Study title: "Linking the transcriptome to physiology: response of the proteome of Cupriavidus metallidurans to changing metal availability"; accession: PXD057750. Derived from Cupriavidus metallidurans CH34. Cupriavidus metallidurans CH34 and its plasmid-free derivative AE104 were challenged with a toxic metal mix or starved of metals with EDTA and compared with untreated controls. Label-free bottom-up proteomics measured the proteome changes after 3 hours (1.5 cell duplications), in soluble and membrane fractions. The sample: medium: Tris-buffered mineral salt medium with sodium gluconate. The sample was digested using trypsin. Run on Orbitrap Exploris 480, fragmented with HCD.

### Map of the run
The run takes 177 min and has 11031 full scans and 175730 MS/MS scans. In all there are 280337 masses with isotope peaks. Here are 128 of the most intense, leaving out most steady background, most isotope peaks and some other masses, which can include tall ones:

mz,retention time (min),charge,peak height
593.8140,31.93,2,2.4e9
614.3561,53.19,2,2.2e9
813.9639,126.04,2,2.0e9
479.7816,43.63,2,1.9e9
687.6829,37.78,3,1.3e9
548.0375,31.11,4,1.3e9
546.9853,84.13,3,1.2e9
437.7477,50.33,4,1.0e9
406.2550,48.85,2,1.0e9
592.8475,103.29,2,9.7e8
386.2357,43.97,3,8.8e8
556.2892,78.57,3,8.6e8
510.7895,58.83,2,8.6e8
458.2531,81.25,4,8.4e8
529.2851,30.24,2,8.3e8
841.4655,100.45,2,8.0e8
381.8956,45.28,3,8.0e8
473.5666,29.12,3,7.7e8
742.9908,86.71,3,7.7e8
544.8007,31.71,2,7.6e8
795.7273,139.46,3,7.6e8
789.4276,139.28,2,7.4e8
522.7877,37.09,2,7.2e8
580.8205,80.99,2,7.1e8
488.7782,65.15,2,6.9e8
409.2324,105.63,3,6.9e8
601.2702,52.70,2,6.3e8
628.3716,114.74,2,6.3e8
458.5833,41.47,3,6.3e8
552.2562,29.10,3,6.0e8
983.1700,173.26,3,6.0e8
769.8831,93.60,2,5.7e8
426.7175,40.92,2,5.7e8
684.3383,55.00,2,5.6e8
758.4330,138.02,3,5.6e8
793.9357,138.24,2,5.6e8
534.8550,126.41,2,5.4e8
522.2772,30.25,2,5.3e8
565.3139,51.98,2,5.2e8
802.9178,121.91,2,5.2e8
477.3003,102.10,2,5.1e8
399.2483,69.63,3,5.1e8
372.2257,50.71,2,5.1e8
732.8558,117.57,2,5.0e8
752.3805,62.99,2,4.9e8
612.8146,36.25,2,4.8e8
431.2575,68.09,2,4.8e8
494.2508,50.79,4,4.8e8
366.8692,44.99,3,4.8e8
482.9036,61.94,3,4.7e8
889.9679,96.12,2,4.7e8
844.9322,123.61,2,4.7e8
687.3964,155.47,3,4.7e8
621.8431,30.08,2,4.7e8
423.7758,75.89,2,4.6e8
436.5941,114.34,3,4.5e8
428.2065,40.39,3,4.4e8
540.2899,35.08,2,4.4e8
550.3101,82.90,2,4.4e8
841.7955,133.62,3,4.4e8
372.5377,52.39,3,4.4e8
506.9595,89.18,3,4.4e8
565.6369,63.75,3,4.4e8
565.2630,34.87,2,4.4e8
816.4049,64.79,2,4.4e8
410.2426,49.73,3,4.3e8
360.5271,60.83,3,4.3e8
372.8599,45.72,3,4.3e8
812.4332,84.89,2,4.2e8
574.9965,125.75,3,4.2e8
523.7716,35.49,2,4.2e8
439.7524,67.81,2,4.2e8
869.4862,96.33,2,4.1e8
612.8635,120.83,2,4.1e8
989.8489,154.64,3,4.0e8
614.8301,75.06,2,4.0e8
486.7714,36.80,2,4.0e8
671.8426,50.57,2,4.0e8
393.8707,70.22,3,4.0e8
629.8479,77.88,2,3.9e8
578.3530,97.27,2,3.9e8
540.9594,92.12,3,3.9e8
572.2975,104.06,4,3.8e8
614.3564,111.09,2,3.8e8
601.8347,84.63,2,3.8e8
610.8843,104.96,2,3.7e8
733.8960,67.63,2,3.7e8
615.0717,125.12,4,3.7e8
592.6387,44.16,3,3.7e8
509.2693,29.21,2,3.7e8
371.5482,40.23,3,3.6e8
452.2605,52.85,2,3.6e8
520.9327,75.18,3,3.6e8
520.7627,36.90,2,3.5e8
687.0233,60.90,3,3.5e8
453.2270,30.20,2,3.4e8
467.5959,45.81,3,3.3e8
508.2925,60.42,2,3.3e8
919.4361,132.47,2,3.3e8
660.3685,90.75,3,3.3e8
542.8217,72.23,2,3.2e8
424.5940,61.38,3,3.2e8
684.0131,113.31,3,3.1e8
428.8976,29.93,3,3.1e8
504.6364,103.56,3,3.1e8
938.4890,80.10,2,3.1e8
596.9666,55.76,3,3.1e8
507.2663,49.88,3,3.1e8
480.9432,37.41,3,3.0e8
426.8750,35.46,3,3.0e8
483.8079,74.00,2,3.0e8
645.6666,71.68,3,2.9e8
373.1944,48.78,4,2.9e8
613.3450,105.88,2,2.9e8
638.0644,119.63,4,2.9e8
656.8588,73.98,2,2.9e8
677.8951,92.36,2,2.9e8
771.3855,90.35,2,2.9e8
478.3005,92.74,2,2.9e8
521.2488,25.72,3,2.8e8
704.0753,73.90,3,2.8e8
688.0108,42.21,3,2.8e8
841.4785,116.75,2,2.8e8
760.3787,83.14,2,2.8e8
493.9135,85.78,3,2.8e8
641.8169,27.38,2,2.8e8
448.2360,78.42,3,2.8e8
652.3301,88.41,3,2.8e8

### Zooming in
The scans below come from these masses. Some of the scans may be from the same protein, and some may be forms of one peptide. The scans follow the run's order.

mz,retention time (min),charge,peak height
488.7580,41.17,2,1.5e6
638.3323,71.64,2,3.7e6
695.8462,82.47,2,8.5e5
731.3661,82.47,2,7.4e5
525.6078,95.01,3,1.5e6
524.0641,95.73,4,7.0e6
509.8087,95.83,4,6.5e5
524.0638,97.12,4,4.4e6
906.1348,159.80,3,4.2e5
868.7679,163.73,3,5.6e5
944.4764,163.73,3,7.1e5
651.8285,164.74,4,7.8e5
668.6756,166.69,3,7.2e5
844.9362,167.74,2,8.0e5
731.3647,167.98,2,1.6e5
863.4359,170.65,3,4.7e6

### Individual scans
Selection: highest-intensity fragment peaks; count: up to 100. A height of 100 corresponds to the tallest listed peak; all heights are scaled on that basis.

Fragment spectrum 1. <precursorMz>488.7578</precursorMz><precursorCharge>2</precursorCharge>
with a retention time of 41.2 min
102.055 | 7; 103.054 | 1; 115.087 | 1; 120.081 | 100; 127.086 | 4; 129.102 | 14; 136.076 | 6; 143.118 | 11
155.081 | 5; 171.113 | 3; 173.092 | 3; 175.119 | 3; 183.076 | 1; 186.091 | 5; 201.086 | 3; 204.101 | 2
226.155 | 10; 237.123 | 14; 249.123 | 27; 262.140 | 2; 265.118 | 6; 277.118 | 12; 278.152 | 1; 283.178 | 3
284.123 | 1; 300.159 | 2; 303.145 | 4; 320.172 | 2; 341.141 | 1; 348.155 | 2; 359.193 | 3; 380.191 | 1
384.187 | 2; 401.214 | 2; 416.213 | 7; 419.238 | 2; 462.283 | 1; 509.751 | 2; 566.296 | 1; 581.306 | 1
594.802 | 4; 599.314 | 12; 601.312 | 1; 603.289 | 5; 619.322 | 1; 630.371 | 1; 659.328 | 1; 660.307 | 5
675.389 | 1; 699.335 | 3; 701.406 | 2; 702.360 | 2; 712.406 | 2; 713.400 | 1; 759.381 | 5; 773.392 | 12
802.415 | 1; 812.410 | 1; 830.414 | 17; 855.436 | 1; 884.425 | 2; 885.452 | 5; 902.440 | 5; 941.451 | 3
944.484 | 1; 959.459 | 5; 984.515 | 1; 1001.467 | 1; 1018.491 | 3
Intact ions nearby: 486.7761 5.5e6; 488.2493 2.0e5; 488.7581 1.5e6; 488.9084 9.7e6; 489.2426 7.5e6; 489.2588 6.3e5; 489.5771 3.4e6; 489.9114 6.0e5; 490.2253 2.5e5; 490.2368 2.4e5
ID: TYIPTPER (toss-up, 55%)
Peak assignments:
ion	m/z
a2	237.12
y5	599.31
E immonium	102.06
Y immonium	136.08
b2	265.12
y1	175.12
y5++	300.16
y3-NH3	384.19
y3	401.21
y5-H2O	581.31

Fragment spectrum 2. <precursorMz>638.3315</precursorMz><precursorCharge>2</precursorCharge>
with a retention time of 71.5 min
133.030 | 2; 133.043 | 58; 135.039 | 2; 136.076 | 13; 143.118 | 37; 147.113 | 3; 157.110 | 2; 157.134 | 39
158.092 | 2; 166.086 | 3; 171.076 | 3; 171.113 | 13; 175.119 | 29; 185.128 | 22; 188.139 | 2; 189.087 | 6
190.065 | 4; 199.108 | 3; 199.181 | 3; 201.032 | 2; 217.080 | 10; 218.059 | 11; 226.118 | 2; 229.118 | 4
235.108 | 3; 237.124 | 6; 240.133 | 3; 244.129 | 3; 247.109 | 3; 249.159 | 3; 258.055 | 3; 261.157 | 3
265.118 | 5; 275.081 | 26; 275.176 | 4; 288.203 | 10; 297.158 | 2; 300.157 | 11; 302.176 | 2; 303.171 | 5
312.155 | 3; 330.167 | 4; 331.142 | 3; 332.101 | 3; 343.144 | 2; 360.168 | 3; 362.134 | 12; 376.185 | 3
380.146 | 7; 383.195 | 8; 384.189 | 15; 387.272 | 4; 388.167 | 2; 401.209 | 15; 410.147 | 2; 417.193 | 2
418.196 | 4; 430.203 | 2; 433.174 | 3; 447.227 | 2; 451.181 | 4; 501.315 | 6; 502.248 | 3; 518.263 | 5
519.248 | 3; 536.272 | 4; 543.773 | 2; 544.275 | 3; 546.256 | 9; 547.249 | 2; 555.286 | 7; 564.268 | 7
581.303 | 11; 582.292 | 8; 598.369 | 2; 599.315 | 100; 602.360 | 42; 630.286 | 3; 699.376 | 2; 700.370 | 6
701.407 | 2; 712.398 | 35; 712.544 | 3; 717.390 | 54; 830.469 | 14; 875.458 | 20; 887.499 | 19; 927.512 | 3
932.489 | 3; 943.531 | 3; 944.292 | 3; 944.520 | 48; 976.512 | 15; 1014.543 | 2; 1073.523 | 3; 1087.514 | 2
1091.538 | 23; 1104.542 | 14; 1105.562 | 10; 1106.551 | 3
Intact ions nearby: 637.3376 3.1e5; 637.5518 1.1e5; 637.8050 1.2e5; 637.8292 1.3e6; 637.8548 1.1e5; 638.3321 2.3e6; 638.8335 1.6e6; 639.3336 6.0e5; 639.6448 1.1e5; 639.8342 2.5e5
ID: ALDTYIPTPER (near certain, 99%)
Peak assignments:
ion	m/z
y5	599.32
a2	157.13
y6	712.40
y1	175.12
y9	1091.54
b2	185.13
b8	875.46
y3-NH3	384.19
b4	401.21
y8	976.51
Y immonium	136.08
int(DTY-H2O)	362.13
y5-H2O	581.30
b3	300.16
b5-H2O	546.26
y5-NH3	582.29
b4-H2O	383.20
int(DTY)	380.15
b5	564.27
a5	536.27
int(LDT)	330.17
int(LDT-H2O)	312.16
y9-H2O	1073.52
y1-NH3	158.09
y1-H2O	157.11

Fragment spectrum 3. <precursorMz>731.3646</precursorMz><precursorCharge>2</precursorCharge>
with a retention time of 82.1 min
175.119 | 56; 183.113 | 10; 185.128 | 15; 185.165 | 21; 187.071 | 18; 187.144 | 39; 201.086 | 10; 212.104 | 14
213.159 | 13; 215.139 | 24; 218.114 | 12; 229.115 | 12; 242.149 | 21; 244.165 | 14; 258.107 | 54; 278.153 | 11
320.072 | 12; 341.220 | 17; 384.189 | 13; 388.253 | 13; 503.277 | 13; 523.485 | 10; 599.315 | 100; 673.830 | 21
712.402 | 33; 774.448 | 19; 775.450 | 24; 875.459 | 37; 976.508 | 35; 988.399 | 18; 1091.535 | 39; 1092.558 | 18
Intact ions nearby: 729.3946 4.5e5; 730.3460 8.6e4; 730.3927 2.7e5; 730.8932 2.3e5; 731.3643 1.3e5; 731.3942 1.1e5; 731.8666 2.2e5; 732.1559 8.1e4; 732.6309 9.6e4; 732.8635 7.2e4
Relative to scan 2, this peptide measures about 186.07 Da heavier. Shared peaks include scan 2's y1, y5, y6, y8 and y9.
ID: ADALDTYIPTPER (near certain, 99%)
Peak assignments:
ion	m/z
y5	599.32
y1	175.12
b3	258.11
y9	1091.54
y7	875.46
y8	976.51
y6	712.40
b2	187.07
int(AL)	185.13
y3-NH3	384.19

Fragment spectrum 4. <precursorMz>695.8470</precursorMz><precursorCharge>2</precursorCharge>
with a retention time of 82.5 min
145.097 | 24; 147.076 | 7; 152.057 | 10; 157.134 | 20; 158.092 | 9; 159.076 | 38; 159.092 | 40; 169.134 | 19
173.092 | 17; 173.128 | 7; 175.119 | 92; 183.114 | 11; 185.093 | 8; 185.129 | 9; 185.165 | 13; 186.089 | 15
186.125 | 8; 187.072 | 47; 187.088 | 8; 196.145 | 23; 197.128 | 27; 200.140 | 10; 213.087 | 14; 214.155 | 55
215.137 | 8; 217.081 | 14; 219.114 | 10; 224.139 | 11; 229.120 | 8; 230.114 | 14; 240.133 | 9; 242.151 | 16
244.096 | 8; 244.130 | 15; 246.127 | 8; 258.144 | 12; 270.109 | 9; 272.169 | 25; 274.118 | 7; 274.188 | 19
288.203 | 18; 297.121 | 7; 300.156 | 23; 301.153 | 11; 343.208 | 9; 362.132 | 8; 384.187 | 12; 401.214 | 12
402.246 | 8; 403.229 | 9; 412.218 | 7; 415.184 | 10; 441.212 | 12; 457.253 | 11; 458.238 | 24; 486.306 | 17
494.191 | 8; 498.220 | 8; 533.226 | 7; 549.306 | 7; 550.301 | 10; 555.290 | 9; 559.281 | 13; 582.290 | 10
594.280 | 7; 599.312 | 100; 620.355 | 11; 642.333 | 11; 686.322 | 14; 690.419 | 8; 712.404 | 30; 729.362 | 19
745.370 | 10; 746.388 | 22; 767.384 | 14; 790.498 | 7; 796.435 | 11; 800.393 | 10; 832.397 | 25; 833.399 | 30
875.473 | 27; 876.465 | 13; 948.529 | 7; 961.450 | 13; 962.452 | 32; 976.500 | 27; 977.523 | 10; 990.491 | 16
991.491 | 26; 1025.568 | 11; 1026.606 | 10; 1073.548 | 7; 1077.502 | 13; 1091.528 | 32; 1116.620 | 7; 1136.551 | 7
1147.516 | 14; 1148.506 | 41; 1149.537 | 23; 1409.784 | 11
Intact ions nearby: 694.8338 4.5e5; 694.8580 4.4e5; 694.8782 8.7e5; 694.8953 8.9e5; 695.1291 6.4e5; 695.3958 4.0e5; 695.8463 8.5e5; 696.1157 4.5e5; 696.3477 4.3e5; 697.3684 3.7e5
Compared with scan 3, the neutral mass is about 71.04 Da lighter. The two peak together, so the shorter may have broken off the longer in the ion source. Shared peaks include scan 3's y1, y5, y6, y7, y8 and y9. Shifted by that mass: that scan's b3 to 187.07 (b2 here).
ID: DALDTYIPTPER (near certain, 99%)
Peak assignments:
ion	m/z
y5	599.31
y1	175.12
b2	187.07
a2	159.08
y9	1091.53
y6	712.40
y8	976.50
y7	875.47
b3	300.16
b9	990.49
y3-NH3	384.19
y3	401.21
y5-NH3	582.29
b4	415.18
y1-NH3	158.09
b5-H2O	498.22

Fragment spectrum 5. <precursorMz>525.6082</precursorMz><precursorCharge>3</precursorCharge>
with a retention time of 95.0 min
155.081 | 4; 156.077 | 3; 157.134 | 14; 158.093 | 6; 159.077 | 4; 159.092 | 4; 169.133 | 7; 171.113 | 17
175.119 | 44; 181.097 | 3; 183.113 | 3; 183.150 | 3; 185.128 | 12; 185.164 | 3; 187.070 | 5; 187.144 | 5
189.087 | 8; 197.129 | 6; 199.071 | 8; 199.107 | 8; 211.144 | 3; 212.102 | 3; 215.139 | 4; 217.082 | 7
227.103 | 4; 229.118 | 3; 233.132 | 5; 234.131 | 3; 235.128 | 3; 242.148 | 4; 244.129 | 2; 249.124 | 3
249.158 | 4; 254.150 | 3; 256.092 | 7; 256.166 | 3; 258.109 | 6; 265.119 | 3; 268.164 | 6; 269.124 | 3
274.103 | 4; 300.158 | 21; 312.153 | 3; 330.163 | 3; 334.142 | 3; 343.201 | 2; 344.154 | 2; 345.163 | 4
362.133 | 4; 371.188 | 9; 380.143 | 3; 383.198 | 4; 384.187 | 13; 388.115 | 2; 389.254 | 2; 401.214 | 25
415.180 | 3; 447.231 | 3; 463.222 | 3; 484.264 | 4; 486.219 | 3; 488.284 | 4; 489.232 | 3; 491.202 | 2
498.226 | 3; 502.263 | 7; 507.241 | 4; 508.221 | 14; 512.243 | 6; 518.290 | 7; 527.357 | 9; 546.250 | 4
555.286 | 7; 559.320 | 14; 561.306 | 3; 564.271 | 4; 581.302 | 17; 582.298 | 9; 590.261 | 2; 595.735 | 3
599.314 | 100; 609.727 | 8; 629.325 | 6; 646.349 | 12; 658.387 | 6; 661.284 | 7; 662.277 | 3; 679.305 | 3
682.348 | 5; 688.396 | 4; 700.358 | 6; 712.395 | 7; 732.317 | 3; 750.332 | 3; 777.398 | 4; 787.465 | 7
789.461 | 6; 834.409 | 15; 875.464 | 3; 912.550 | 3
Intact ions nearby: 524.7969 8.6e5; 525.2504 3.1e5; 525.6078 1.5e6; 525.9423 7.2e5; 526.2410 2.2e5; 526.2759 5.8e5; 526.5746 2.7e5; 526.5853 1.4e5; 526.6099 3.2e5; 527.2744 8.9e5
Relative to scan 3, the neutral mass is about 113.09 Da heavier. Recurring here: that scan's y1, y6 and y7. Moved by the same mass: scan 3's b2 to 300.16 (b3 here), b3 to 371.19 (b4 here).
ID: LADALDTYIPTPER (near certain, 99%)
Peak assignments:
ion	m/z
b6	599.31
y1	175.12
y3	401.21
b3	300.16
b6-H2O	581.30
int(PT-CO)	171.11
a2	157.13
y3-NH3	384.19
b2	185.13
y5-NH3	582.30
b4	371.19
int(PT)	199.11
int(DT-CO)	189.09
int(DT-H2O)	199.07
y4	502.26
y6	712.40
int(DT)	217.08
int(ADA)	258.11
y1-NH3	158.09
b7	700.36
y11-H2O++	629.33
int(AD)	187.07
b7-H2O	682.35
int(PE)	227.10
y3-H2O	383.20
int(AD-CO)	159.08
int(DTY-H2O)	362.13
int(LD)	229.12
int(TY)	265.12
int(IP-CO)	183.15
y7	875.46
int(DALD)	415.18
int(DTY)	380.14
int(PT-H2O)	181.10
int(IP)	211.14

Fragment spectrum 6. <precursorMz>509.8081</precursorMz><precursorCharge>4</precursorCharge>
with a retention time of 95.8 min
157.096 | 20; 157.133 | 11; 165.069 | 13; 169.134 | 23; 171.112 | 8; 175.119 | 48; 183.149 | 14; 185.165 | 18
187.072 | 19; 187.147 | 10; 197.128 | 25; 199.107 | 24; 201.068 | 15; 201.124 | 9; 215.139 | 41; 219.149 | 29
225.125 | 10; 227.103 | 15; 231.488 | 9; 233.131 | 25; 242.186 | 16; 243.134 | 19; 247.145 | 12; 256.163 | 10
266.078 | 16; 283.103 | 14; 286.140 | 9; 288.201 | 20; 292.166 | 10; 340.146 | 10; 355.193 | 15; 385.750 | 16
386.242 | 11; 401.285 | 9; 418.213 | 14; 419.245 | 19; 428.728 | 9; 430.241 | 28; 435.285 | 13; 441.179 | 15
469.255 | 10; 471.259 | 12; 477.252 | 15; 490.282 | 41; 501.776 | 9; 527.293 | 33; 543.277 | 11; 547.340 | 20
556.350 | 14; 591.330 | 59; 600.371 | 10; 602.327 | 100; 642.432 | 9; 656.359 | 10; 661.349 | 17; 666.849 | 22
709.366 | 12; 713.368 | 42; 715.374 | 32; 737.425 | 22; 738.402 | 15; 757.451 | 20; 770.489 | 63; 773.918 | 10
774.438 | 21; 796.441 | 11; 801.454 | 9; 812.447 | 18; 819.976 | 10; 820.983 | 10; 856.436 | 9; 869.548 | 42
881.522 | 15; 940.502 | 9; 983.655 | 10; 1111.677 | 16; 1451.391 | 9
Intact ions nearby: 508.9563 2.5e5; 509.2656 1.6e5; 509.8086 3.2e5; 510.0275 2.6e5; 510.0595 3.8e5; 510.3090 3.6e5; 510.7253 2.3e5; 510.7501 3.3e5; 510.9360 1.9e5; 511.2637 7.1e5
ID: GVIKVGEEIEIVGIRPTVK (very likely, 90%)
Peak assignments:
ion	m/z
y7	770.49
y8	869.55
b2	157.10
y10-H2O++	547.34
b8	812.45
y10	1111.68
a3	242.19
y7++	385.75
y10++	556.35
y8++	435.29
y15++	819.98
y5	600.37

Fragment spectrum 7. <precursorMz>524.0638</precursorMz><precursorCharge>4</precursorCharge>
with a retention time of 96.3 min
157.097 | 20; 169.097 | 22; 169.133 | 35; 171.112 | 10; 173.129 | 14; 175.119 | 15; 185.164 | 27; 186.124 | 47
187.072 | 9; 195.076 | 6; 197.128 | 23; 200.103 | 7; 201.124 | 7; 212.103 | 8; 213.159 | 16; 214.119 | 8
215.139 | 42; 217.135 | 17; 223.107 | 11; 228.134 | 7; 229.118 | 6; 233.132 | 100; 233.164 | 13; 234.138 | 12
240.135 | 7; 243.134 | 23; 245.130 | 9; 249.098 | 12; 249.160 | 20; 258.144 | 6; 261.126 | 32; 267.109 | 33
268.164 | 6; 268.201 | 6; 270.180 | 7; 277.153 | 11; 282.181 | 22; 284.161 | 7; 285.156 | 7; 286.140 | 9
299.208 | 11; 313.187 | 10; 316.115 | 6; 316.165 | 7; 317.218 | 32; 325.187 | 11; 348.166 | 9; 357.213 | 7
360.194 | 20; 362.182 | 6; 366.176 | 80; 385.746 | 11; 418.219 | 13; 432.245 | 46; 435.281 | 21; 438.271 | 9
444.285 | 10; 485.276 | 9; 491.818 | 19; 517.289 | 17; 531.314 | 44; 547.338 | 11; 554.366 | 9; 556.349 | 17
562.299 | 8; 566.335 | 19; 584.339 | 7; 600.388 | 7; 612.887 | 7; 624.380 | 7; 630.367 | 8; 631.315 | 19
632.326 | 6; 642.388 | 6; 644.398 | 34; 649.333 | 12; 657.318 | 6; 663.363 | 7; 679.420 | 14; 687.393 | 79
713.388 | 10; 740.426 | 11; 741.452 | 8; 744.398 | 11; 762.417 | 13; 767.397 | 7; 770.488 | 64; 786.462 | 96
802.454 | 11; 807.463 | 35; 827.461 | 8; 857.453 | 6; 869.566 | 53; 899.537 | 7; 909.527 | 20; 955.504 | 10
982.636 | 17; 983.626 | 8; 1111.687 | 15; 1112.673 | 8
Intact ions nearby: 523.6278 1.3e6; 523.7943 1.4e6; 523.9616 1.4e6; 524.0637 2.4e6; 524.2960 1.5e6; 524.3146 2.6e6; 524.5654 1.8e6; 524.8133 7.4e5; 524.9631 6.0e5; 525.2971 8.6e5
Against scan 6, this peptide measures about 57.02 Da heavier. The peaks in common include scan 6's b2, y7, y7++, y8, y8++, y10 and y10++.
ID: GVIK[Carbamidomethyl]VGEEIEIVGIRPTVK (likely, 70%)
Peak assignments:
ion	m/z
y7	770.49
y8	869.57
y8++	435.28
b2	157.10
y9++	491.82
y10++	556.35
y9	982.64
y10	1111.69
y18+++	679.42
y7++	385.75
b7	740.43
y10-H2O++	547.34
y4	444.29
b5	554.37
b4-NH3	438.27
y11++	612.89
y5	600.39
b3	270.18

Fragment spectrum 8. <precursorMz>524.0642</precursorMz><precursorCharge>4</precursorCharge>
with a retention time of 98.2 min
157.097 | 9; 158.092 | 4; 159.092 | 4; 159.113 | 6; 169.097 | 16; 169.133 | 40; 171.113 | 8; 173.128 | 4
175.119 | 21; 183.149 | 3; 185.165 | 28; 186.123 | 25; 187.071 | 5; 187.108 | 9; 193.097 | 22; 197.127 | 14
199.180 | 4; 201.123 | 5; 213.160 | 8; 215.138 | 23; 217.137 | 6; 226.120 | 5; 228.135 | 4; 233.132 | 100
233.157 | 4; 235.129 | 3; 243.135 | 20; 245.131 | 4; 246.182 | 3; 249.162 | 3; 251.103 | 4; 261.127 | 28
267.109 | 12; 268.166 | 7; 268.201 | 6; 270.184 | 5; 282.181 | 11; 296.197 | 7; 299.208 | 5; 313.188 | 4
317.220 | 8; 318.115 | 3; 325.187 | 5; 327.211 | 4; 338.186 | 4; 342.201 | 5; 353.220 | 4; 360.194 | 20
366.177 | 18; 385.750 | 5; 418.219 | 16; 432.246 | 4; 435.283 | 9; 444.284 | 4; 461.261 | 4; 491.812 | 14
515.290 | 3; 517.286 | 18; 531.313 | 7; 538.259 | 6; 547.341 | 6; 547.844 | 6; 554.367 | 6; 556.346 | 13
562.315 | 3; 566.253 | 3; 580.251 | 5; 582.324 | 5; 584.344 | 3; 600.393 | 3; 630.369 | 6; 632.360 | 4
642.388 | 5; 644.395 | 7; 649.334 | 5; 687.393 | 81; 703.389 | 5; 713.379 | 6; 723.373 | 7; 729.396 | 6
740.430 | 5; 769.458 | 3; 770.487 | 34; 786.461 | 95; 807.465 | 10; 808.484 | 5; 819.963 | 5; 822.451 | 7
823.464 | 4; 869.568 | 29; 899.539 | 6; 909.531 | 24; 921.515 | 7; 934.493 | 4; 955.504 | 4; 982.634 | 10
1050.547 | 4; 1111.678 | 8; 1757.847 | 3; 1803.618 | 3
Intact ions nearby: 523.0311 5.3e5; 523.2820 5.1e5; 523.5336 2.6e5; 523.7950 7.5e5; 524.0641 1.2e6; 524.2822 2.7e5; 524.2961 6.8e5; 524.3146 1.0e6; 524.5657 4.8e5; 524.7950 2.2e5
ID: GVIK[Carbamidomethyl]VGEEIEIVGIRPTVK (long shot, 35%)
Peak assignments:
ion	m/z
y7	770.49
y8	869.57
y10++	556.35
y9	982.63
b2	157.10
y8++	435.28
y10	1111.68
y10-H2O++ M+1	547.84
b5	554.37
y10-H2O++	547.34
b7	740.43
y7++	385.75
y15++	819.96
b3	270.18
y4	444.28
y5	600.39
y2	246.18

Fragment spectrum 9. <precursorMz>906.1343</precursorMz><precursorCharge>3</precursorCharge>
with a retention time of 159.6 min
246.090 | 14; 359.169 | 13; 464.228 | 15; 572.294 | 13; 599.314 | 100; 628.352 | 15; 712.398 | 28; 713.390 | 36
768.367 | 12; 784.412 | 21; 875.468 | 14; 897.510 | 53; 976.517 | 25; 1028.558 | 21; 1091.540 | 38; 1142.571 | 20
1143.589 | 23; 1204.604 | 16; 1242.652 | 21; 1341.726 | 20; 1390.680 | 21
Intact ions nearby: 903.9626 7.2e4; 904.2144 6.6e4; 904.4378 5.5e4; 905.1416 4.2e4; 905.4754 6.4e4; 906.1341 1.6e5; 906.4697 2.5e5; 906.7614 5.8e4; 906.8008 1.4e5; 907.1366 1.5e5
Against scan 3, the neutral mass is about 1254.67 Da heavier. Recurring here: scan 3's y5, y6, y7, y8 and y9.
ID: KGELGEVAIMNLADALDTYIPTPER (near certain, 99%)
Peak assignments:
ion	m/z
y5	599.31
b9	897.51
y9	1091.54
b7	713.39
y6	712.40
y8	976.52
b8	784.41
y12	1390.68
b10	1028.56
b11	1142.57
y10	1204.60
b12++	628.35
y7	875.47
int(MN)	246.09

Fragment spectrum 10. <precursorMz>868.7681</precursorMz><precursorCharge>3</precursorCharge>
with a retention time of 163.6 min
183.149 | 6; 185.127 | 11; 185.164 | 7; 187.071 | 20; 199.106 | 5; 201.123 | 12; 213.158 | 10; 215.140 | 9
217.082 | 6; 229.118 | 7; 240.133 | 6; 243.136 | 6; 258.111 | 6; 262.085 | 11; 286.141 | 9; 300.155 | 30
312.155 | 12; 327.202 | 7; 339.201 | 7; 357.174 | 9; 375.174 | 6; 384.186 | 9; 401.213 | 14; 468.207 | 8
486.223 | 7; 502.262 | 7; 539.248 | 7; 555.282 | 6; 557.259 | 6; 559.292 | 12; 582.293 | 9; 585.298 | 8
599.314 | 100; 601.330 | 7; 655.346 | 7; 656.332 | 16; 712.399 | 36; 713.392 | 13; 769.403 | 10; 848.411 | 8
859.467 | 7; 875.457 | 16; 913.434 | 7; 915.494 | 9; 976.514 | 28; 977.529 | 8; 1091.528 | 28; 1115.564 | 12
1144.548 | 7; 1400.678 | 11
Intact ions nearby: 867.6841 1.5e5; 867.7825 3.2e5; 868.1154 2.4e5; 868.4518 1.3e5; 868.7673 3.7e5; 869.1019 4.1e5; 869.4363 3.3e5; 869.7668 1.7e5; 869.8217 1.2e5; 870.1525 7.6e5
Against scan 9, the neutral mass is about 112.10 Da lighter. Shared peaks include scan 9's y5, y6, y7, y8 and y9.
ID: GELGEVAIM[Oxidation]NLADALDTYIPTPER (near certain, 99%)
Peak assignments:
ion	m/z
y5	599.31
y6	712.40
b3	300.16
y9	1091.53
y8	976.51
b2	187.07
y7	875.46
b7	656.33
y3	401.21
int(EV-CO)	201.12
y20-H2O++	1115.56
int(AI)	185.13
int(M[Oxidation]N)	262.09
b14	1400.68
b8	769.40
y5-NH3	582.29
int(GEV)	286.14
y3-NH3	384.19
b4	357.17
b5-H2O	468.21
b6	585.30
y21-NH3++	1144.55
b5	486.22
y4	502.26
int(EV)	229.12
int(DT)	217.08
int(PT)	199.11

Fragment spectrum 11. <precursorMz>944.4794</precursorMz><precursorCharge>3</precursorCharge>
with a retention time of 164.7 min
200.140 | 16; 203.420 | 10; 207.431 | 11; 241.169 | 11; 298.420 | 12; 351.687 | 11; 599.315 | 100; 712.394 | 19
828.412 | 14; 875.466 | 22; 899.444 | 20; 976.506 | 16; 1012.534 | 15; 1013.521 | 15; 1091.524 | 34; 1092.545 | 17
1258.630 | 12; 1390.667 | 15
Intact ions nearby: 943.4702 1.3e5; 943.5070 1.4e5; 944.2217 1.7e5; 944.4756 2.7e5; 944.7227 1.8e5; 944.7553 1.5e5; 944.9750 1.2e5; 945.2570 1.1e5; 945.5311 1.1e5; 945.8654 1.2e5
Compared with scan 9, the neutral mass is about 115.04 Da heavier. Recurring here: that scan's y5, y6, y7, y8, y9 and y12. Moved by the same mass: that scan's b7 to 828.41 (b8 here), b8 to 899.44 (b9 here), b9 to 1012.53 (b10 here).
ID: DKGELGEVAIMNLADALDTYIPTPER (very likely, 90%)
Peak assignments:
ion	m/z
y5	599.32
y9	1091.52
y7	875.47
b9	899.44
y6	712.39
y8	976.51
b10	1012.53
y12	1390.67
b8	828.41
y11-NH3	1258.63

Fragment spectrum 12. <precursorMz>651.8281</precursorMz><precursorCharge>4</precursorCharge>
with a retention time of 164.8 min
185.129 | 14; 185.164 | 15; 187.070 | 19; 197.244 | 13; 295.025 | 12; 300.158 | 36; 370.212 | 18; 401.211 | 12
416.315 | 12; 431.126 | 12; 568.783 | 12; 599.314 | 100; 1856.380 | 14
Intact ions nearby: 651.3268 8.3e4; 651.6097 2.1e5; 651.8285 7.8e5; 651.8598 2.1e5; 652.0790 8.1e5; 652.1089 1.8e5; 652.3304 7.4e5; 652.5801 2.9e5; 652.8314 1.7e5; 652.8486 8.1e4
Same neutral mass as scan 10, at another charge. The peaks in common include that scan's b2, b3, y3 and y5.
ID: GELGEVAIM[Oxidation]NLADALDTYIPTPER (toss-up, 60%)
Peak assignments:
ion	m/z
y5	599.31
b3	300.16
b2	187.07
int(AI)	185.13
y3	401.21

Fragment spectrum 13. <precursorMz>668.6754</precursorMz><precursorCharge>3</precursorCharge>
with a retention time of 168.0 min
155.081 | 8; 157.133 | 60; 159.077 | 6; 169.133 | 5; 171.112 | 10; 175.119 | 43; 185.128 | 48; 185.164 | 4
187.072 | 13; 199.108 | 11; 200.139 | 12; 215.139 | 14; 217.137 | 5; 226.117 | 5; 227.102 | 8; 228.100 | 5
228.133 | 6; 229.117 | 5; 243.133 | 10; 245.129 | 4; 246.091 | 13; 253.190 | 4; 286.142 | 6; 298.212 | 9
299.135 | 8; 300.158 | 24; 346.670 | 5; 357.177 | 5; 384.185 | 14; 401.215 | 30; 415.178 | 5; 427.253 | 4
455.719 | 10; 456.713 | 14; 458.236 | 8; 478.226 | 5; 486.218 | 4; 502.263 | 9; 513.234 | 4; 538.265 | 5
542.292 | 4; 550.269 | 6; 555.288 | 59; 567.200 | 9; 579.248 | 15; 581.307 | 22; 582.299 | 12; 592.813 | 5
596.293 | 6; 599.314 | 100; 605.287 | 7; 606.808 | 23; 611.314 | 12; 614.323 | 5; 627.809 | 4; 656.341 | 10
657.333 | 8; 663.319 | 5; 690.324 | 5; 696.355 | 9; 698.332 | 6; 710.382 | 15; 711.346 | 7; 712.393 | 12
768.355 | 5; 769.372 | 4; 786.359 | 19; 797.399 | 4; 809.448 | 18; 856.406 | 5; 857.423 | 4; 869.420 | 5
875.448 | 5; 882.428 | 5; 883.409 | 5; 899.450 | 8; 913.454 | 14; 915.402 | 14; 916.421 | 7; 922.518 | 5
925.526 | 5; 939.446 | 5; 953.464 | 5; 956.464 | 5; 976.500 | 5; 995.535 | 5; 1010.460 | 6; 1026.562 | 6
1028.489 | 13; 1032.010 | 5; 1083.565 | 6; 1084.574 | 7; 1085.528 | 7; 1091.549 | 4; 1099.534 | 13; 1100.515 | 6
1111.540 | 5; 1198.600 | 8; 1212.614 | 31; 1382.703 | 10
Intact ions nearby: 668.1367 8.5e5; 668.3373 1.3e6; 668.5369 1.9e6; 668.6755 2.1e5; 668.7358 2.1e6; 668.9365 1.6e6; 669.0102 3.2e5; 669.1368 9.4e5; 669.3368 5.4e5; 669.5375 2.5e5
Against scan 5, this peptide measures about 429.20 Da heavier. Recurring here: that scan's y1, y3, y4, y6 and y7. Moved by the same mass: scan 5's b2 to 614.32 (b6 here).
ID: AIMNLADALDTYIPTPER (near certain, 99%)
Peak assignments:
ion	m/z
y5	599.31
a2	157.13
b2	185.13
y1	175.12
y3	401.22
y5++	300.16
y5-H2O	581.31
y3-NH3	384.19
b10	1028.49
y5-NH3	582.30
y6	712.39
y4	502.26
b7-H2O	711.35
b6	614.32
b11-H2O	1111.54
y7	875.45
y8	976.50
int(DALD)	415.18
y9	1091.55

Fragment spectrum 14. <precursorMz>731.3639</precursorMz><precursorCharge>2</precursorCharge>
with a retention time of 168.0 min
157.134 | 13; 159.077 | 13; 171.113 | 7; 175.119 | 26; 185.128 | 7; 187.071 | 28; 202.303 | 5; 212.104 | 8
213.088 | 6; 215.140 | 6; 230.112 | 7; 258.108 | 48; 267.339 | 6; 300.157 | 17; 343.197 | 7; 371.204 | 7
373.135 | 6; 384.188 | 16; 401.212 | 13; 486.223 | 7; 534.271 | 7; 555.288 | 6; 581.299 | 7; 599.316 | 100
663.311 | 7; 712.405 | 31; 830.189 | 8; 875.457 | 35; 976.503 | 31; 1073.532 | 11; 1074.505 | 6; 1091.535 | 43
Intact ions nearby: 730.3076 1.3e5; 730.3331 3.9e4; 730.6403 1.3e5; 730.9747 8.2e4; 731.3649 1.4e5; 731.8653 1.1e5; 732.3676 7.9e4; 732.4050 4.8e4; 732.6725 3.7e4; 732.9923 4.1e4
The same precursor as scan 3, but 86 min later. Shared peaks include that scan's b2, b3, y1, y5, y6, y7, y8 and y9.
ID: ADALDTYIPTPER (near certain, 99%)
Peak assignments:
ion	m/z
y5	599.32
b3	258.11
y9	1091.54
y7	875.46
y6	712.41
y8	976.50
b2	187.07
y1	175.12
int(DAL)	300.16
y3-NH3	384.19
y3	401.21
int(AL-CO)	157.13
a2	159.08
y9-H2O	1073.53
b5	486.22
a3	230.11
y5-H2O	581.30
int(AL)	185.13
y9-NH3	1074.51

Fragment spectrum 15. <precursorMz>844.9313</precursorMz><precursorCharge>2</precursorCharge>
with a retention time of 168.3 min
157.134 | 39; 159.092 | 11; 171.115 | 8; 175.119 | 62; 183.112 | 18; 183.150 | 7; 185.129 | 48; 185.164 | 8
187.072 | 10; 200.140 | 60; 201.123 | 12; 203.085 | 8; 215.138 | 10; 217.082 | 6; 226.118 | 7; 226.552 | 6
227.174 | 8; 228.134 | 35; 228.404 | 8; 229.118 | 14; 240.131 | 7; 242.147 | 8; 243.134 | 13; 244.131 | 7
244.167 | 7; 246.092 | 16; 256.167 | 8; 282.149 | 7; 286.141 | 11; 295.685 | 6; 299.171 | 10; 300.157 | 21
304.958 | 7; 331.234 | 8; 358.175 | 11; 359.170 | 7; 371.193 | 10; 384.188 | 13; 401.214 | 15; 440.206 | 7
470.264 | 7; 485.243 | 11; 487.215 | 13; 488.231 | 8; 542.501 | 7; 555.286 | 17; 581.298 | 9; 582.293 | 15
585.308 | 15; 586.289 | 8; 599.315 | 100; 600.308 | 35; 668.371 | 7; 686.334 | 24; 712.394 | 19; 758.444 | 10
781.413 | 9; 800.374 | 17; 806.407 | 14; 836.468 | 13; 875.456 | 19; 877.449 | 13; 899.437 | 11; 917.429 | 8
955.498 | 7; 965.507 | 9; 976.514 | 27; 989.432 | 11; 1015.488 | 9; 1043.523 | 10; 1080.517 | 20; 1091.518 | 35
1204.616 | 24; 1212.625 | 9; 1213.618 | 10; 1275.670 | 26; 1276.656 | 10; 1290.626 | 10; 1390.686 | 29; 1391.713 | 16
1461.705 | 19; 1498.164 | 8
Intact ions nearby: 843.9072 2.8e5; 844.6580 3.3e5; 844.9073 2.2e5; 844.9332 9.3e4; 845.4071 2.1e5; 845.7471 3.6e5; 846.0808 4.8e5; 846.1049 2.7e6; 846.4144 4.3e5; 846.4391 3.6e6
Against scan 5, this peptide measures about 114.05 Da heavier. The peaks in common include scan 5's y1, y3, y6 and y7. Moved by the same mass: that scan's b2 to 299.17 (b3 here), b4 to 485.24 (b5 here).
ID: NLADALDTYIPTPER (near certain, 99%)
Peak assignments:
ion	m/z
y5	599.32
y1	175.12
a2	200.14
int(LA)	185.13
int(LA-CO)	157.13
y9	1091.52
b2	228.13
y12	1390.69
y8	976.51
y11	1275.67
y10	1204.62
int(LAD)	300.16
y7	875.46
y6	712.39
y13	1461.71
y3	401.21
y5-NH3	582.29
int(LD)	229.12
y3-NH3	384.19
int(LD-CO)	201.12
b5	485.24
int(AD)	187.07
int(LADA)	371.19
b3	299.17
b6-NH3	581.30
b3-NH3	282.15
int(DT)	217.08

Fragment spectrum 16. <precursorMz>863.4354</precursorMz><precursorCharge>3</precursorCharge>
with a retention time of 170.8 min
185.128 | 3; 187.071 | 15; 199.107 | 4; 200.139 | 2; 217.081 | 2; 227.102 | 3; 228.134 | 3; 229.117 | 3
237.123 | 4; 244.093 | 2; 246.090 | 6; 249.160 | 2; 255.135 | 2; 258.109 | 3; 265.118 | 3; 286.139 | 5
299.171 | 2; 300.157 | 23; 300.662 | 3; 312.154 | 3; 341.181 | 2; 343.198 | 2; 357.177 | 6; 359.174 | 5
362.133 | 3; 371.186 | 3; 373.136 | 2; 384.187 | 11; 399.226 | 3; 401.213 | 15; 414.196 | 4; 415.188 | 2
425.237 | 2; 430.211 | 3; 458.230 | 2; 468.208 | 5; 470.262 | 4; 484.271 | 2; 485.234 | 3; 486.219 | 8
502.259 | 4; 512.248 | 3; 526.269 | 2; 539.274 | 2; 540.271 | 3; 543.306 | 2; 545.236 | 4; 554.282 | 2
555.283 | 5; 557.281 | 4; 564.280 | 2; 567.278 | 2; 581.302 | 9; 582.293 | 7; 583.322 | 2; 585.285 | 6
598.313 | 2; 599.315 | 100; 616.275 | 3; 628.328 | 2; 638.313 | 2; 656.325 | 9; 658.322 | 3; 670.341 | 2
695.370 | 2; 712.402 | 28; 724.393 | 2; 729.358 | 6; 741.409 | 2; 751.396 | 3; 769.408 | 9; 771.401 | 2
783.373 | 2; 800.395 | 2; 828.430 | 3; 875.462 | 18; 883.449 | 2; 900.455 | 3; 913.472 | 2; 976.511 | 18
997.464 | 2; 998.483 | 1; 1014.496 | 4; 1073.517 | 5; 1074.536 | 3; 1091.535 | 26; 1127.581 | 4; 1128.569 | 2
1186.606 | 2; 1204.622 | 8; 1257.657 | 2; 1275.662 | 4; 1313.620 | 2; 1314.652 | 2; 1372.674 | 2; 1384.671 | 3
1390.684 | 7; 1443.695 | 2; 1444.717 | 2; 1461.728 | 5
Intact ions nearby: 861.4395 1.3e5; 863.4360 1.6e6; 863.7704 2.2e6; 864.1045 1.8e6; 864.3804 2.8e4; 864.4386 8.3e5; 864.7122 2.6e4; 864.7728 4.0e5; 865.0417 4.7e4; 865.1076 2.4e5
Against scan 10, this peptide measures about 16.00 Da lighter. The peaks in common include scan 10's b8, y3, y4, y5, y6, y7, y8 and y9. Shifted by that mass: that scan's b14 to 1384.67.
ID: GELGEVAIMNLADALDTYIPTPER (near certain, 99%)
Peak assignments:
ion	m/z
y5	599.32
y6	712.40
y9	1091.54
b3	300.16
y7	875.46
y8	976.51
y3	401.21
b2	187.07
y3-NH3	384.19
y5-H2O	581.30
b7	656.33
b8	769.41
b5	486.22
y10	1204.62
y5-NH3	582.29
y12	1390.68
int(MN)	246.09
b4	357.18
b6	585.29
int(IMN)	359.17
y13	1461.73
int(GEV)	286.14
y9-H2O	1073.52
b5-H2O	468.21
y4	502.26
b10	1014.50
y11	1275.66
int(TY-CO)	237.12
int(PT)	199.11
int(NLAD)	414.20
b11	1127.58
int(NL)	228.13
b9	900.46
int(AI)	185.13
int(EV)	229.12
int(ADA)	258.11
int(PE)	227.10
b8-H2O	751.40
int(AIMN)	430.21
y4-NH3	485.23
int(TY)	265.12
int(LGEV)	399.23
b14	1384.67
int(NL-CO)	200.14
b6-H2O	567.28
b7-H2O	638.31
y10-H2O	1186.61
y12-H2O	1372.67
a7	628.33
a8	741.41
y11-H2O	1257.66
int(NLA)	299.17
b10-NH3	997.46
int(DT)	217.08
y6-NH3	695.37

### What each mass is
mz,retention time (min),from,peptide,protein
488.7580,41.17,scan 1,TYIPTPER (uncertain),"tuf1, if the peptide is right"
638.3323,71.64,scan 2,ALDTYIPTPER,tuf1
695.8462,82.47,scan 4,DALDTYIPTPER,tuf1
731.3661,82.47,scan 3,ADALDTYIPTPER,tuf1
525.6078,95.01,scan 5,LADALDTYIPTPER,tuf1
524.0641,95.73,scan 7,GVIK[Carbamidomethyl]VGEEIEIVGIRPTVK (uncertain),"tuf1, if the peptide is right"
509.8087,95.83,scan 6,GVIKVGEEIEIVGIRPTVK,tuf1
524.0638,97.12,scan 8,GVIK[Carbamidomethyl]VGEEIEIVGIRPTVK (only a guess),"tuf1, if the peptide is right"
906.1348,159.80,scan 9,KGELGEVAIMNLADALDTYIPTPER,tuf1
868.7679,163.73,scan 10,GELGEVAIM[Oxidation]NLADALDTYIPTPER,tuf1
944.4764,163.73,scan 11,DKGELGEVAIMNLADALDTYIPTPER,tuf1
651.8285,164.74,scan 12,GELGEVAIM[Oxidation]NLADALDTYIPTPER (uncertain),"tuf1, if the peptide is right"
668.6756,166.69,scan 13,AIMNLADALDTYIPTPER,tuf1
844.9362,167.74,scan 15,NLADALDTYIPTPER,tuf1
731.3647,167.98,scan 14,ADALDTYIPTPER,tuf1
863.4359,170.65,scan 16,GELGEVAIMNLADALDTYIPTPER,tuf1

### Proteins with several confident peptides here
- Scans 2, 3, 4, 5, 6, 9, 10, 11, 13, 14, 15 and 16: 10 peptides of Elongation factor Tu (tuf1, Q1LI13). These scans cover residues 182-207 and 237-255 of its 396 residues. Scans 1, 7, 8 and 12 may belong here too.